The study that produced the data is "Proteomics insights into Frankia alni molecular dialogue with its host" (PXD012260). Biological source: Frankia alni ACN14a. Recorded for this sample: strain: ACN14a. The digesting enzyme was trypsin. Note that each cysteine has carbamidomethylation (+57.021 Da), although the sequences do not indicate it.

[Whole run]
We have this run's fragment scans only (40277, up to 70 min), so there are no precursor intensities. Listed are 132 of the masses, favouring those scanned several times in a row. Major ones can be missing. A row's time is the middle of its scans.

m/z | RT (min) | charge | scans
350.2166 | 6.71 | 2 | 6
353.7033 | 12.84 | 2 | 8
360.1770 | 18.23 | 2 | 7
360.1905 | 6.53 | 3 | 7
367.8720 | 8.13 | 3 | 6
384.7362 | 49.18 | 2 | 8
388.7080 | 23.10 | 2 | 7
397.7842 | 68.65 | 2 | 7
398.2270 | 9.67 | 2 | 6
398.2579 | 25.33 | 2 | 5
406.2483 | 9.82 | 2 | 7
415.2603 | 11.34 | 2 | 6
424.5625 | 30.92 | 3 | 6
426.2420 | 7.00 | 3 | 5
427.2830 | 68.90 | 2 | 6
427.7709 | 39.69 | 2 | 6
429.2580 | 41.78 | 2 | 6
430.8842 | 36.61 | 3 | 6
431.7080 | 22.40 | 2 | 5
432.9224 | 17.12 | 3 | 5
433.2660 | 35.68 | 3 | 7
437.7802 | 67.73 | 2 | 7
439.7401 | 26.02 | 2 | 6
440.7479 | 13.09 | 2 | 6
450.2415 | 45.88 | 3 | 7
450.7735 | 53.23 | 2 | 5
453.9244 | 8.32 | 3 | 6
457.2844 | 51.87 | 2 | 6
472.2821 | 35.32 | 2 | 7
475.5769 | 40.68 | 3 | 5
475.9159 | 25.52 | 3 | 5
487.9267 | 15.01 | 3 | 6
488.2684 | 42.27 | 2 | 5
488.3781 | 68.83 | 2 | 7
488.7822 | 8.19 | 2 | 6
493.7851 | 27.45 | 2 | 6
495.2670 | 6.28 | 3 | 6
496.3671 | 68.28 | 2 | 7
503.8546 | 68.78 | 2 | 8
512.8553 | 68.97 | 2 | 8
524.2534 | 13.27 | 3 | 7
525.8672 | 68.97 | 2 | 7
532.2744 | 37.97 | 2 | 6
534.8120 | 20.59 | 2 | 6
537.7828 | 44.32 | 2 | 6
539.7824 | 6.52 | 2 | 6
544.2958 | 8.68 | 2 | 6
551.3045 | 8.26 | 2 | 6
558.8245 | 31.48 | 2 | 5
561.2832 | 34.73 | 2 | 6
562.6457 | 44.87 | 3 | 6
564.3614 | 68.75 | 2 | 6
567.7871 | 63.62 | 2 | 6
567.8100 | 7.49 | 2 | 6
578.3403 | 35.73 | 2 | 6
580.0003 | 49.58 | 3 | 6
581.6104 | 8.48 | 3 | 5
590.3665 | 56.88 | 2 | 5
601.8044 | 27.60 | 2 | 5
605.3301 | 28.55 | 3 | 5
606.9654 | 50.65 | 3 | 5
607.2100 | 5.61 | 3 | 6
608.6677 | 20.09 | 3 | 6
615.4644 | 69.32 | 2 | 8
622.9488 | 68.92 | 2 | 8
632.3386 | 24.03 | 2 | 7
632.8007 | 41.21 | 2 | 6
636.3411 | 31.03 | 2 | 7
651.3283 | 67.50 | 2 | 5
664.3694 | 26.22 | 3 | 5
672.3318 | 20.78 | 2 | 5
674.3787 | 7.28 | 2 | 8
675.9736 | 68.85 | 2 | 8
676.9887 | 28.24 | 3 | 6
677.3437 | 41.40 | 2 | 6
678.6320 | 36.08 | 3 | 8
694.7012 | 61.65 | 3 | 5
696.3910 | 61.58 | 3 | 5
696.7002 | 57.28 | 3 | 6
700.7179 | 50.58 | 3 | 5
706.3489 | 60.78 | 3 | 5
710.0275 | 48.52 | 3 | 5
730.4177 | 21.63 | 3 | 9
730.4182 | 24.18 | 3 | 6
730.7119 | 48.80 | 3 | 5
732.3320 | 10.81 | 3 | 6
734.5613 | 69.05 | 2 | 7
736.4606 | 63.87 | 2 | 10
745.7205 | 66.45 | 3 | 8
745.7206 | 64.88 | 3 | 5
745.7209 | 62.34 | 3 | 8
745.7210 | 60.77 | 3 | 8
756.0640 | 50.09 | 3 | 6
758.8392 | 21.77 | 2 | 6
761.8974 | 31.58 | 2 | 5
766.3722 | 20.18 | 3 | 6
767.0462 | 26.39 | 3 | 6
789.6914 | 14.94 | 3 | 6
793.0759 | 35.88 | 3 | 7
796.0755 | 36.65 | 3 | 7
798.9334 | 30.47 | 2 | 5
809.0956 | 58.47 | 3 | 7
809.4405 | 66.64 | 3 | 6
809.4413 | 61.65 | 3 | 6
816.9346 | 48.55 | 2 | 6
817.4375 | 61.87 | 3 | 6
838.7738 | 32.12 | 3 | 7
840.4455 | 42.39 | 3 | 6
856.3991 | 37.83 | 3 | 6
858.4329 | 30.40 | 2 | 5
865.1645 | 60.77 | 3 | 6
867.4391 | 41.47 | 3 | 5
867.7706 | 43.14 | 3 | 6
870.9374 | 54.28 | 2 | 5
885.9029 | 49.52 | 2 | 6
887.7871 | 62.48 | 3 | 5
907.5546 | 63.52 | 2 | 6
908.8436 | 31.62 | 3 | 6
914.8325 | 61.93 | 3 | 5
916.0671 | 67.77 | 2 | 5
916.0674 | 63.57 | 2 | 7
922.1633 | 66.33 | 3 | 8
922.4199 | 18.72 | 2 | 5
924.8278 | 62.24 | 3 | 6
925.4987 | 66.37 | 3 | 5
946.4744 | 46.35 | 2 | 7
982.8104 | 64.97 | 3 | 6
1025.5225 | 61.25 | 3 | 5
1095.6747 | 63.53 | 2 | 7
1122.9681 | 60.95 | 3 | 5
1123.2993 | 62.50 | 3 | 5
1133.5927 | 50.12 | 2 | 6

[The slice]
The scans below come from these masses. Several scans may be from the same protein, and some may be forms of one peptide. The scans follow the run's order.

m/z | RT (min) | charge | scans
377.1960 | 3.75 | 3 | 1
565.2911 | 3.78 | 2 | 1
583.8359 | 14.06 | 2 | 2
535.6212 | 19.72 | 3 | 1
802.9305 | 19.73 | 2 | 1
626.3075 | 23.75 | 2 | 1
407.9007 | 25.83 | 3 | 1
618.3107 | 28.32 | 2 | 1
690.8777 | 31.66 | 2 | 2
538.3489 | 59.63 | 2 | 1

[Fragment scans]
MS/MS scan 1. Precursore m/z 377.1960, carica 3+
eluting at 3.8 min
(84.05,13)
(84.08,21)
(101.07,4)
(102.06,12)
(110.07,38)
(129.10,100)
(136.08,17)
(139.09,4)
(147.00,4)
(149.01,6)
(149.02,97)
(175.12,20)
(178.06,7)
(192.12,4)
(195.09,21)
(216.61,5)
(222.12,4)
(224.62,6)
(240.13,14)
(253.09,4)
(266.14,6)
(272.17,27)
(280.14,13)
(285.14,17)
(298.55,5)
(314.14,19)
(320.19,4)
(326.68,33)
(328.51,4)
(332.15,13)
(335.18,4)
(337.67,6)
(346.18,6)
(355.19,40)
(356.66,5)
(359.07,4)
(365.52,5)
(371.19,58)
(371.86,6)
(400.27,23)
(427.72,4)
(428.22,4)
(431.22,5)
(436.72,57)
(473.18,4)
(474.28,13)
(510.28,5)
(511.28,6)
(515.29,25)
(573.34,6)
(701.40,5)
Match: EKYGHDKPR
How sure: near certain, 99%
Other possibilities: none
Protein: Membrane protein insertase YidC (FRAAL6881, Q0RAN7)
Annotation:
- 371.19: parent-H2O³⁺
- 436.72: y7²⁺
- 355.19: y6²⁺
- 110.07: immonium H
- 326.68: y5²⁺
- 272.17: y2
- 515.29: y4
- 400.27: y3
- 84.08: immonium K-NH3
- 195.09: internal GH
- 175.12: y1
- 136.08: immonium Y
- 240.13: b2-H2O
- 84.05: immonium E-H2O
- 102.06: a1
- 346.18: y6-H2O²⁺
- 356.66: b6-H2O²⁺
- 428.22: y7-H2O²⁺ isotope
- 253.09: internal HD
- 427.72: y7-H2O²⁺
- 473.18: internal YGHD
- 192.12: y3-NH3²⁺

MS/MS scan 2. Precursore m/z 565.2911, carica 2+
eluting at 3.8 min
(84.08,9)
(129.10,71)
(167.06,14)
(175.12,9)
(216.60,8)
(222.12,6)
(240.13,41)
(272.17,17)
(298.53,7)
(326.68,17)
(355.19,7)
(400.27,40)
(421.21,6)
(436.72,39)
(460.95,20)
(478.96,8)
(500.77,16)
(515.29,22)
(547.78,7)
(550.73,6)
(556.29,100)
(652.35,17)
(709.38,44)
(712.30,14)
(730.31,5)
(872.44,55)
The same neutral mass as scan 1, in a different charge state and at about the same time. Recurring here: scan 1's y1, y2, y3, y4, y5²⁺, y6²⁺ and y7²⁺.
Match: EKYGHDKPR
How sure: near certain, 99%
Other possibilities: none
Protein: Membrane protein insertase YidC (FRAAL6881, Q0RAN7)
Annotation:
- 556.29: parent-H2O²⁺
- 872.44: y7
- 709.38: y6
- 240.13: b2-H2O
- 400.27: y3
- 436.72: y7²⁺
- 515.29: y4
- 272.17: y2
- 326.68: y5²⁺
- 652.35: y5
- 500.77: y8²⁺
- 712.30: b6-H2O
- 84.08: immonium K-NH3
- 175.12: y1
- 355.19: y6²⁺
- 421.21: b3

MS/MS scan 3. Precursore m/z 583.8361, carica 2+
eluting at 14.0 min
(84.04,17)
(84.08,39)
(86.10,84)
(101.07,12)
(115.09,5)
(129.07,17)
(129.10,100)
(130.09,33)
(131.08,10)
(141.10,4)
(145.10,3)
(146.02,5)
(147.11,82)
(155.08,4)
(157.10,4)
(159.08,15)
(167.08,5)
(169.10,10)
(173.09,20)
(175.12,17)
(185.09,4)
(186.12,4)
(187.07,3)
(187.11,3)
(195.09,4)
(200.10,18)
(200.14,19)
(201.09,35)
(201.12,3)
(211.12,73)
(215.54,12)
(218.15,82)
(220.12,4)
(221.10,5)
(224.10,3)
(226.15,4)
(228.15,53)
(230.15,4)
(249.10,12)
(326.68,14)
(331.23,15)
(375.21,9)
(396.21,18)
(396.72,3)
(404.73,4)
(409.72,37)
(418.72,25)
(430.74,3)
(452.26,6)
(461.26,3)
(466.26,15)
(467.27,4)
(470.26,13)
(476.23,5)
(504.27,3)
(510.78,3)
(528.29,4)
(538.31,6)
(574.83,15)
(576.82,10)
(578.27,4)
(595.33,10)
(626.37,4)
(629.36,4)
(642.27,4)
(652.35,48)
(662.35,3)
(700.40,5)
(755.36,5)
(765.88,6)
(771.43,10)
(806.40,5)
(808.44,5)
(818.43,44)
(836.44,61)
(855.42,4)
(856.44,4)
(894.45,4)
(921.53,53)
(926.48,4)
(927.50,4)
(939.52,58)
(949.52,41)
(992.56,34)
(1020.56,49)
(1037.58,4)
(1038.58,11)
Match: ARPAAAGGPSLAK
How sure: near certain, 99%
Other possibilities: none
Protein: Membrane protein insertase YidC (FRAAL6881, Q0RAN7)
Annotation:
- 129.10: y1-H2O
- 86.10: immonium L/I
- 218.15: y2
- 147.11: y1
- 211.12: b2-NH3
- 836.44: b10
- 939.52: y11
- 228.15: b2
- 921.53: y11-H2O
- 1020.56: b12
- 652.35: b8
- 818.43: b10-H2O
- 949.52: b11
- 84.08: immonium K-NH3
- 409.72: b10-H2O²⁺
- 992.56: a12
- 130.09: y1-NH3
- 418.72: b10²⁺
- 200.14: y2-H2O
- 200.10: internal AAG
- 129.07: internal AG
- 331.23: y3
- 574.83: parent-H2O²⁺
- 466.26: b11-H2O²⁺
- 326.68: b8²⁺
- 470.26: y11²⁺
- 101.07: internal AG-CO
- 771.43: y9
- 169.10: internal PA
- 595.33: b7
- 375.21: b9²⁺
- 538.31: b6
- 808.44: a10
- 700.40: y8
- 167.08: internal PS-H2O
- 629.36: y7
- 467.27: b5
- 185.09: internal PS
- 157.10: internal PS-CO
- 155.08: internal GP
- 141.10: internal PA-CO
- 201.12: y2-NH3
- 510.78: b12²⁺
- 461.26: y11-H2O²⁺

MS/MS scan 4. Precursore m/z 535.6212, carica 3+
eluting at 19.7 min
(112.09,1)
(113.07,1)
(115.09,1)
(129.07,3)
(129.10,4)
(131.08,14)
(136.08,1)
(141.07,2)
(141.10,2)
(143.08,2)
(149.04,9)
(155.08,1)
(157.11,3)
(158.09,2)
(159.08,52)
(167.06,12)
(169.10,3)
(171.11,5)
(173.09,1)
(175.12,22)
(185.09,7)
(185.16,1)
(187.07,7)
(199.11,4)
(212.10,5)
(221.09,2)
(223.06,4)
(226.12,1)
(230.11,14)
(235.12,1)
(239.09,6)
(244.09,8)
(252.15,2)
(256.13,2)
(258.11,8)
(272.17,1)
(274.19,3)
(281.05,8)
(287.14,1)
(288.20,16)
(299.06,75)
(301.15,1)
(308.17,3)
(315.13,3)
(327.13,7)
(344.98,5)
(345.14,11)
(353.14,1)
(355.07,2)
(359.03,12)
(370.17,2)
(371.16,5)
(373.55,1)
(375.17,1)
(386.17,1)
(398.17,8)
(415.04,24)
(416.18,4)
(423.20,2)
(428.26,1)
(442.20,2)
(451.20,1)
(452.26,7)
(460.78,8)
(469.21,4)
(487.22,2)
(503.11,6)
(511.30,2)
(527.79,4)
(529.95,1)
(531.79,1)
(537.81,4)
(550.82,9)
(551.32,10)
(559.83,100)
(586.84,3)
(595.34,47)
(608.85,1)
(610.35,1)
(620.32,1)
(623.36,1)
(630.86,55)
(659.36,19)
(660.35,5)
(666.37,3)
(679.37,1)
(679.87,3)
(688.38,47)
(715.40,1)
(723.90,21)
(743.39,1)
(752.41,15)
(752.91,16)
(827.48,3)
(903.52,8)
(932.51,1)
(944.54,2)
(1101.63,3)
Match: TGADAAPTPARPAPGVR
How sure: near certain, 99%
Other possibilities: none
Protein: Membrane protein insertase YidC (FRAAL6881, Q0RAN7)
Annotation:
- 559.83: y11²⁺
- 630.86: y13²⁺
- 159.08: b2
- 595.34: y12²⁺
- 688.38: y14²⁺
- 175.12: y1
- 723.90: y15²⁺
- 752.91: y16²⁺ isotope
- 752.41: y16²⁺
- 131.08: a2
- 230.11: b3
- 345.14: b4
- 551.32: y11-H2O²⁺ isotope
- 550.82: y11-H2O²⁺
- 244.09: internal GAD
- 258.11: internal ADA
- 460.78: y9²⁺
- 903.52: y9-NH3
- 398.17: b5-H2O
- 187.07: internal AD
- 452.26: y9-NH3²⁺
- 327.13: b4-H2O
- 212.10: b3-H2O
- 171.11: internal PT-CO
- 199.11: internal PT
- 469.21: b6-H2O
- 416.18: b5
- 586.84: y12-NH3²⁺
- 1101.63: y11-NH3
- 129.07: internal GA
- 315.13: internal GADA
- 169.10: internal AP
- 157.11: y1-H2O
- 274.19: y2
- 141.07: b2-H2O
- 158.09: y1-NH3
- 511.30: y10²⁺
- 141.10: internal AP-CO
- 143.08: internal AA
- 487.22: b6
- 155.08: internal PG
- 112.09: immonium R-NH3
- 428.26: y4
- 115.09: internal AA-CO
- 743.39: y16-H2O²⁺
- 679.37: y14-H2O²⁺
- 226.12: internal APG
- 529.95: parent-NH3³⁺

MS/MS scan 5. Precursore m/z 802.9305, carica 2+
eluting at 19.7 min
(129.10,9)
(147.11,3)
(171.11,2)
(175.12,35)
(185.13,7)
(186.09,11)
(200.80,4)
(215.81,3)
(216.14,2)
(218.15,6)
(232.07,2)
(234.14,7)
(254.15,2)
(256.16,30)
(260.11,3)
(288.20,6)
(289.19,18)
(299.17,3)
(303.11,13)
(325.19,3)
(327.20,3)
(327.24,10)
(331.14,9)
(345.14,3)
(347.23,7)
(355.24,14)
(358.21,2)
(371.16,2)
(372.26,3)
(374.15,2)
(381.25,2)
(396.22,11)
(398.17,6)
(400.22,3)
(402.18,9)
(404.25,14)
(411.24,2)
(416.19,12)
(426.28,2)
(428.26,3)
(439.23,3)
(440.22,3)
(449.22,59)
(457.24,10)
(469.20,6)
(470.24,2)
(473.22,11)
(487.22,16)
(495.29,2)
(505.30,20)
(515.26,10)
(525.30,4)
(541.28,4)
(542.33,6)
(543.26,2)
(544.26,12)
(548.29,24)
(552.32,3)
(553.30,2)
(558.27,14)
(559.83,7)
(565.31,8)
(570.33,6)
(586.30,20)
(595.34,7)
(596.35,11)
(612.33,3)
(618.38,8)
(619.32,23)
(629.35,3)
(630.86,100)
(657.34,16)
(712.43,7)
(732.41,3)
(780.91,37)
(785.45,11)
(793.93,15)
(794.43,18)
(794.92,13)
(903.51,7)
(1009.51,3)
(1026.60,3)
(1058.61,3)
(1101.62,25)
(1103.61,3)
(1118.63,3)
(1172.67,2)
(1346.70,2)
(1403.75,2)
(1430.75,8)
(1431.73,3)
The same neutral mass as scan 4, in a different charge state and at about the same time. Shared peaks include that scan's b4, b6, y1, y4, y11²⁺, y12²⁺ and y13²⁺.
Match: TGADAAPTPARPAPGVR
How sure: very likely, 90%
Other possibilities: none
Protein: Membrane protein insertase YidC (FRAAL6881, Q0RAN7)
Annotation:
- 630.86: y13²⁺
- 175.12: y1
- 1101.62: y11-NH3
- 794.43: parent-H2O²⁺ isotope
- 657.34: b15-H2O²⁺
- 487.22: b6
- 793.93: parent-H2O²⁺
- 596.35: y6
- 1430.75: b16
- 595.34: y12²⁺
- 903.51: y9-NH3
- 559.83: y11²⁺
- 469.20: b6-H2O
- 398.17: b5-H2O
- 345.14: b4
- 325.19: internal APGV
- 1118.63: y11
- 428.26: y4
- 1009.51: b11
- 1172.67: y12-NH3
- 254.15: internal PGV
- 411.24: y4-NH3

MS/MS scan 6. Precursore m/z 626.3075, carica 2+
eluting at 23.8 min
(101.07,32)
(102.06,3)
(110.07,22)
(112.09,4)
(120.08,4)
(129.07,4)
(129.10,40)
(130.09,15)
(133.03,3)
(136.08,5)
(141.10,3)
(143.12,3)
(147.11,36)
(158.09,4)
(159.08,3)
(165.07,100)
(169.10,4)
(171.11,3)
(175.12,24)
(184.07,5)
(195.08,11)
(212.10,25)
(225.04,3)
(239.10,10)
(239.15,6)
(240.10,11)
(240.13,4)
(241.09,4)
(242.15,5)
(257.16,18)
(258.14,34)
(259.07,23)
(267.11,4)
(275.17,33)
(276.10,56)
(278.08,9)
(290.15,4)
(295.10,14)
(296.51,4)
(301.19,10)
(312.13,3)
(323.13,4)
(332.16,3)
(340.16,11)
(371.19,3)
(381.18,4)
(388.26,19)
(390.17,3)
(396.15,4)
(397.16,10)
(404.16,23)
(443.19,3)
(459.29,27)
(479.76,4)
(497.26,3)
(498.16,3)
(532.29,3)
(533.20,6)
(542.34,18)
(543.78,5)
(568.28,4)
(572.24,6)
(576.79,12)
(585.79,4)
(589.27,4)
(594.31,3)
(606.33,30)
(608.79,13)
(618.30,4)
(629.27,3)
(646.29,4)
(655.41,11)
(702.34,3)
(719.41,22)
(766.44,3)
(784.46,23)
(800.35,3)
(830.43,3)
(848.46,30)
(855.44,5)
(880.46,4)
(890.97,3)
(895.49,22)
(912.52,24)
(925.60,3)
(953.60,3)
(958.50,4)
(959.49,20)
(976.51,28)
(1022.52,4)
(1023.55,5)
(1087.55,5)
Match: M[Oxidation]QQEIM[Oxidation]ALQK
How sure: near certain, 99%
Other possibilities: none
Protein: Membrane protein insertase YidC (FRAAL6881, Q0RAN7)
Annotation:
- 276.10: b2
- 129.10: y1-H2O
- 147.11: y1
- 258.14: y2-NH3
- 275.17: y2
- 101.07: immonium Q
- 848.46: y7
- 606.33: y5
- 976.51: y8
- 459.29: y4
- 212.10: b2-CH4SO
- 912.52: y8-CH4SO
- 404.16: b3
- 784.46: y7-CH4SO
- 259.07: b2-NH3
- 719.41: y6
- 959.49: y8-NH3
- 388.26: y3
- 257.16: y2-H2O
- 130.09: y1-NH3
- 340.16: b3-CH4SO
- 655.41: y6-CH4SO
- 533.20: b4
- 543.78: y9-H2O²⁺
- 242.15: internal LQ
- 1087.55: y9-NH3
- 646.29: b5
- 958.50: y8-H2O
- 618.30: a5
- 479.76: y8-H2O²⁺
- 332.16: internal IM[Oxidation]A
- 594.31: parent-CH4SO²⁺
- 371.19: internal QEI
- 102.06: immonium E
- 390.17: internal EIM[Oxidation]

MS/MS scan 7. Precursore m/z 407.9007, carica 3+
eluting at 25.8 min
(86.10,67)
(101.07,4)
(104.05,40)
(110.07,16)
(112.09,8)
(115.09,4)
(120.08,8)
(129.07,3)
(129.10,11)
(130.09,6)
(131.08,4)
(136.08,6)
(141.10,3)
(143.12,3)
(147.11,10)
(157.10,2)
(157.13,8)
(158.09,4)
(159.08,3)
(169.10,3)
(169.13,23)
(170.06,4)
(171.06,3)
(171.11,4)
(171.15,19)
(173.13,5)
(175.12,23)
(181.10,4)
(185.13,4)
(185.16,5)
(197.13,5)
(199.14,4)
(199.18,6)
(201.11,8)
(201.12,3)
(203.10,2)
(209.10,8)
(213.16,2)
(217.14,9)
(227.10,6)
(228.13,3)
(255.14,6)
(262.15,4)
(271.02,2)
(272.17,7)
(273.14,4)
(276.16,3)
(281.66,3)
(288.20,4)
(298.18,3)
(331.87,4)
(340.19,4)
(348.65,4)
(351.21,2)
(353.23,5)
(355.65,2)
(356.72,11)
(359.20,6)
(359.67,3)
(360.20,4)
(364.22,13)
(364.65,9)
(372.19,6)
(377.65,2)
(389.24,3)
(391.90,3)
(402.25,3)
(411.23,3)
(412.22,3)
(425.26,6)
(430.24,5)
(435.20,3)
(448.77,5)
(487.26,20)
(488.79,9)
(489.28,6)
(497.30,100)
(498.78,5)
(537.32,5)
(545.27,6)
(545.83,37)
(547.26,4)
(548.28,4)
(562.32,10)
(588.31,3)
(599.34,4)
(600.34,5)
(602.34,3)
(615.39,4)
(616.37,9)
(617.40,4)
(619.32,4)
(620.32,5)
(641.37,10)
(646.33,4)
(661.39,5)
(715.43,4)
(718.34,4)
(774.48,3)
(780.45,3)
Match: MPPVRPLAAGGR
How sure: near certain, 98%
Other possibilities: none
Protein: Membrane protein insertase YidC (FRAAL6881, Q0RAN7)
Annotation:
- 497.30: y10²⁺
- 86.10: immonium L/I
- 104.05: immonium M
- 545.83: y11²⁺
- 175.12: y1
- 169.13: internal PV-CO
- 364.22: y11³⁺
- 641.37: y7
- 488.79: y10-NH3²⁺
- 112.09: immonium R-NH3
- 201.11: a2
- 157.13: internal LA-CO
- 197.13: internal PV
- 353.23: internal PVR
- 537.32: y11-NH3²⁺
- 448.77: y9²⁺
- 158.09: y1-NH3
- 101.07: internal AG-CO
- 185.13: internal LA
- 331.87: y10³⁺
- 360.20: y4
- 780.45: y8-NH3
- 129.07: internal AG
Apparently also in the isolation window: AHPEIALGASPR, charge 3, m/z 406.89; its peaks: b2 209.10, y2 272.17, y3 359.20, b4 435.20, y5 487.26, b6 619.32

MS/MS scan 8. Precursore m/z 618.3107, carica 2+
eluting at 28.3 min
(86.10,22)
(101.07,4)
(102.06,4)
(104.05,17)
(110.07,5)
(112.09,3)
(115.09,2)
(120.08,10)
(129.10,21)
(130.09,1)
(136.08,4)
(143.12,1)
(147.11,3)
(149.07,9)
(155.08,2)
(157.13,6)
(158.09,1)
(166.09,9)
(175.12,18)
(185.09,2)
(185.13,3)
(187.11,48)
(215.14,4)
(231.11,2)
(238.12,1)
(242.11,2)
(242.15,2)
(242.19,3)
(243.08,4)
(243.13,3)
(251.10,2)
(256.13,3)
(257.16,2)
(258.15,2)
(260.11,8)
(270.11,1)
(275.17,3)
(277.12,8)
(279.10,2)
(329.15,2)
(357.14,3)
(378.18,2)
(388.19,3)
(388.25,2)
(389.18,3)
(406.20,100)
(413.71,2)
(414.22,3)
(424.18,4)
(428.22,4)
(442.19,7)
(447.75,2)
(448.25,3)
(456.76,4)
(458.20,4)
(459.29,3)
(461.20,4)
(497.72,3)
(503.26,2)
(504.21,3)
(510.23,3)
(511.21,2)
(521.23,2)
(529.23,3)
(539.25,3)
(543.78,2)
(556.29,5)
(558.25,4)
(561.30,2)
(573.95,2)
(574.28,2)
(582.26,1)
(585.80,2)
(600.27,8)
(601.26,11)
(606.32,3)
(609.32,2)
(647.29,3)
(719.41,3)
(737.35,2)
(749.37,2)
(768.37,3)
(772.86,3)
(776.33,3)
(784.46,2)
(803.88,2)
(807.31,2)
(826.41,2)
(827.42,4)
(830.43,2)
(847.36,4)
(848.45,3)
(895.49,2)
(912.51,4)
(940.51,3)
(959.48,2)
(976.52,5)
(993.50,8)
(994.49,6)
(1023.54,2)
Relative to scan 6, the neutral mass is about 15.99 Da lighter. Recurring here: scan 6's y1, y2, y3, y4, y5, y6, y7 and y8. Shifted by that mass: scan 6's b2 to 260.11.
Match: MQQEIM[Oxidation]ALQK
How sure: near certain, 99%
Other possibilities: none
Protein: Membrane protein insertase YidC (FRAAL6881, Q0RAN7)
Annotation:
- 86.10: immonium L/I
- 129.10: y1-H2O
- 104.05: immonium M
- 260.11: b2
- 976.52: y8
- 243.08: b2-NH3
- 912.51: y8-CH4SO
- 102.06: immonium E
- 101.07: immonium Q
- 147.11: y1
- 459.29: y4
- 606.32: y5
- 848.45: y7
- 275.17: y2
- 719.41: y6
- 830.43: y7-H2O
- 959.48: y8-NH3
- 543.78: y9-H2O²⁺
- 258.15: y2-NH3
- 257.16: y2-H2O
- 388.25: y3
- 784.46: y7-CH4SO
- 130.09: y1-NH3

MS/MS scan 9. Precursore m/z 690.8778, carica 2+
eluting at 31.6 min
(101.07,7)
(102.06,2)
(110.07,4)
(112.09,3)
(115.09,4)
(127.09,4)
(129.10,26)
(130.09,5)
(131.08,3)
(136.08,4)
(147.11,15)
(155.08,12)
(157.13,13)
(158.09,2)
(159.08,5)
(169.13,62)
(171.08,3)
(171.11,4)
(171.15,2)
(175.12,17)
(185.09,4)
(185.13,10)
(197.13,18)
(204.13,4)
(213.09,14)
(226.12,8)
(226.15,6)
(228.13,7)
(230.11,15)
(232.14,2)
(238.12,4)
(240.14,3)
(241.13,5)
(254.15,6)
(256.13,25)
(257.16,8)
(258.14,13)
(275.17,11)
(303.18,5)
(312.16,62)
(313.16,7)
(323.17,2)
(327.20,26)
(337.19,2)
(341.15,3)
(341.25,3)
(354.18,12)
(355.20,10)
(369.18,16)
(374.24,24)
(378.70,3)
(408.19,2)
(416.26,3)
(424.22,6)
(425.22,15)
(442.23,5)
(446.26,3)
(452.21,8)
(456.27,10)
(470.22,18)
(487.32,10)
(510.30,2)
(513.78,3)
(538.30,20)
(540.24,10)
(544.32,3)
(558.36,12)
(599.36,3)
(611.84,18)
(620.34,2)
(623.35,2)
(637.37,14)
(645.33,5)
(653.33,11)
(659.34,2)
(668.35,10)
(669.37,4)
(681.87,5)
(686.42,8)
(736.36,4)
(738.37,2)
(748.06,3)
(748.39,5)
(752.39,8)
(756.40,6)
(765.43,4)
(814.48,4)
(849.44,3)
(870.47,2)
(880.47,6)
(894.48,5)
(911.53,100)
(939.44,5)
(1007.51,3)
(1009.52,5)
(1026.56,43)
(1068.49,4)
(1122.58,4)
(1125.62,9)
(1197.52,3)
Match: TGPVDPQQAIVQK
How sure: near certain, 99%
Other possibilities: none
Protein: Membrane protein insertase YidC (FRAAL6881, Q0RAN7)
Annotation:
- 911.53: y8
- 312.16: internal PVD
- 1026.56: y9
- 327.20: a4
- 129.10: y1-H2O
- 256.13: b3
- 374.24: y3
- 538.30: internal PQQAI
- 611.84: y11²⁺
- 470.22: b5
- 369.18: internal GPVD
- 425.22: internal PQQA
- 147.11: y1
- 637.37: internal PQQAIV
- 258.14: y2-NH3
- 354.18: internal PQQ
- 558.36: y5
- 275.17: y2
- 456.27: y8²⁺
- 487.32: y4
- 355.20: b4
- 1125.62: y10
- 686.42: y6
- 452.21: b5-H2O
- 257.16: y2-H2O
- 101.07: immonium Q
- 228.13: a3
- 254.15: internal GPV
- 159.08: b2
- 130.09: y1-NH3
- 681.87: parent-H2O²⁺
- 442.23: a5
- 814.48: y7
- 238.12: b3-H2O
- 341.15: internal DPQ
- 513.78: y9²⁺
- 131.08: a2
- 1007.51: b10
- 337.19: b4-H2O
Apparently also in the isolation window: ALEESNYELEGK, charge 2, m/z 691.33; its peaks: b2 185.13, y2 204.13, y4 446.26, y6 738.37, y9 1068.49, y10 1197.52

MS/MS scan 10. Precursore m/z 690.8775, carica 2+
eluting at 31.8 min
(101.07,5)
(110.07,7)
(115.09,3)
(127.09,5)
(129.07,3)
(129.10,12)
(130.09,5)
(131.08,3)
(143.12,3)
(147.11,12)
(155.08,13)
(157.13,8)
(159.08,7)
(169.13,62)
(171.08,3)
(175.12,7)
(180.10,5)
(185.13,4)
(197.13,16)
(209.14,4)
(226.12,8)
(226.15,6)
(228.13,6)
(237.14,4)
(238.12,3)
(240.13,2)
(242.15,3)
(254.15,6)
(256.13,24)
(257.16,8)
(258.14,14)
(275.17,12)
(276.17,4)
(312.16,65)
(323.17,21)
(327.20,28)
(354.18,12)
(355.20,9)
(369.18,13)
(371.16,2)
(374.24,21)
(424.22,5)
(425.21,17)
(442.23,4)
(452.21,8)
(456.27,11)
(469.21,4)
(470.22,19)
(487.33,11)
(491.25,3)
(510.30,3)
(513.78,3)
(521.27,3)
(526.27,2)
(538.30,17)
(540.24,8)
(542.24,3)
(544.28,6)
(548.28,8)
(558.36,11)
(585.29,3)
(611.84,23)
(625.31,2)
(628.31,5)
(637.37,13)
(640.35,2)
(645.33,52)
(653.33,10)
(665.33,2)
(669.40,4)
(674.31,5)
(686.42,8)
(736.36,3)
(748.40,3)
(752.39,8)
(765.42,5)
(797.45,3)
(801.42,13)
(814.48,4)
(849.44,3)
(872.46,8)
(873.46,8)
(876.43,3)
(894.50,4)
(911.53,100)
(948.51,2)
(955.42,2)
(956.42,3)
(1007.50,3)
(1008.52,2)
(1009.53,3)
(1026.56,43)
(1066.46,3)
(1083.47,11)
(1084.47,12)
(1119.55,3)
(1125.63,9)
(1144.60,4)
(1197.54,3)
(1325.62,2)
Same precursor as scan 9 and at about the same time. The peaks in common include that scan's y6, y7, y8, y8²⁺, y9, y9²⁺, y10 and y11²⁺.
Match: TGPVDPQQAIVQK
How sure: near certain, 99%
Other possibilities: none
Protein: Membrane protein insertase YidC (FRAAL6881, Q0RAN7)
Annotation:
- 911.53: y8
- 312.16: internal PVD
- 1026.56: y9
- 327.20: a4
- 256.13: b3
- 611.84: y11²⁺
- 374.24: y3
- 470.22: b5
- 538.30: internal PQQAI
- 425.21: internal PQQA
- 258.14: y2-NH3
- 369.18: internal GPVD
- 637.37: internal PQQAIV
- 147.11: y1
- 354.18: internal PQQ
- 129.10: y1-H2O
- 275.17: y2
- 558.36: y5
- 487.33: y4
- 456.27: y8²⁺
- 355.20: b4
- 1125.63: y10
- 452.21: b5-H2O
- 257.16: y2-H2O
- 686.42: y6
- 159.08: b2
- 228.13: a3
- 254.15: internal GPV
- 101.07: immonium Q
- 130.09: y1-NH3
- 894.50: y8-NH3
- 442.23: a5
- 669.40: y6-NH3
- 814.48: y7
- 469.21: internal DPQQ
- 513.78: y9²⁺
- 131.08: a2
- 238.12: b3-H2O
- 797.45: y7-NH3
- 1009.53: y9-NH3
- 640.35: y12²⁺
- 665.33: internal PVDPQQ

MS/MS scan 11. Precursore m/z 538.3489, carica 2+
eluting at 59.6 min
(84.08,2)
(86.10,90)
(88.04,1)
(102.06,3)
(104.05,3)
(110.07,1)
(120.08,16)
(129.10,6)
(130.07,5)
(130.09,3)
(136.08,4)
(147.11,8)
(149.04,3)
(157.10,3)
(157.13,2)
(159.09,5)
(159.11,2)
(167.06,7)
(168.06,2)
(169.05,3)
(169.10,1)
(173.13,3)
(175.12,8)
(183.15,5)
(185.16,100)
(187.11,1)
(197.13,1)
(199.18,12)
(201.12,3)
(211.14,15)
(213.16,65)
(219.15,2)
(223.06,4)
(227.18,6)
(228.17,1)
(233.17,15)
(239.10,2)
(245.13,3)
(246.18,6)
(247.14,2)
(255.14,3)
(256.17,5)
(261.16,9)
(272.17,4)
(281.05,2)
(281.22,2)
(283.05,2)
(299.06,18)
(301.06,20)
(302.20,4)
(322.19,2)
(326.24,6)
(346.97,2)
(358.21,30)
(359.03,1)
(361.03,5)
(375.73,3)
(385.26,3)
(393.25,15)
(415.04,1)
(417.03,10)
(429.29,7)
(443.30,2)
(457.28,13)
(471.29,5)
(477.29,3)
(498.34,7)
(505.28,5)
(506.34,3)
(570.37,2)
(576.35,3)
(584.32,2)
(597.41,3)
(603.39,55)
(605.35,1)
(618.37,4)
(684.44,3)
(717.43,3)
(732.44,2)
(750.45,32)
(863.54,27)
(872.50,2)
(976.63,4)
Match: VLIFPLFVK
How sure: near certain, 99%
Other possibilities: none
Protein: Membrane protein insertase YidC (FRAAL6881, Q0RAN7)
Annotation:
- 185.16: a2
- 86.10: immonium L/I
- 213.16: b2
- 603.39: y5
- 750.45: y6
- 358.21: internal IFP
- 863.54: y7
- 120.08: immonium F
- 211.14: internal PL
- 393.25: y3
- 233.17: internal IF-CO
- 457.28: internal PLFV
- 199.18: internal LI-CO
- 261.16: internal IF
- 147.11: y1
- 227.18: internal LI
- 129.10: y1-H2O
- 246.18: y2
- 326.24: b3
- 505.28: internal FPLF
- 183.15: internal PL-CO
- 471.29: internal LIFP
- 976.63: y8
- 302.20: y5²⁺
- 130.09: y1-NH3
- 506.34: y4
- 245.13: internal FP
- 375.73: y6²⁺
- 570.37: b5
- 247.14: internal FV
- 219.15: internal FV-CO
- 84.08: immonium K-NH3
- 228.17: y2-H2O

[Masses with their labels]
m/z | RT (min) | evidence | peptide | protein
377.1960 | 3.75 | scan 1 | EKYGHDKPR | Membrane protein insertase YidC (Q0RAN7)
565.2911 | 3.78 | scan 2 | EKYGHDKPR | Membrane protein insertase YidC (Q0RAN7)
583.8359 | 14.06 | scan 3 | ARPAAAGGPSLAK | Membrane protein insertase YidC (Q0RAN7)
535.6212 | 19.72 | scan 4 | TGADAAPTPARPAPGVR | Membrane protein insertase YidC (Q0RAN7)
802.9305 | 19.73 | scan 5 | TGADAAPTPARPAPGVR | Membrane protein insertase YidC (Q0RAN7)
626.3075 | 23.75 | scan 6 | M[Oxidation]QQEIM[Oxidation]ALQK | Membrane protein insertase YidC (Q0RAN7)
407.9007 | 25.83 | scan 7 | MPPVRPLAAGGR | Membrane protein insertase YidC (Q0RAN7)
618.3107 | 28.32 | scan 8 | MQQEIM[Oxidation]ALQK | Membrane protein insertase YidC (Q0RAN7)
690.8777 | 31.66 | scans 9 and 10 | TGPVDPQQAIVQK | Membrane protein insertase YidC (Q0RAN7)
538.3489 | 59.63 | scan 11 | VLIFPLFVK | Membrane protein insertase YidC (Q0RAN7)

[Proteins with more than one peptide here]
- Scans 1, 2, 3, 4, 5, 6, 7, 8, 9, 10 and 11: 7 peptides of Membrane protein insertase YidC (FRAAL6881, Q0RAN7). These scans cover residues 45-53, 73-91, 204-216, 259-270, 276-292 and 301-313 of its 470 residues.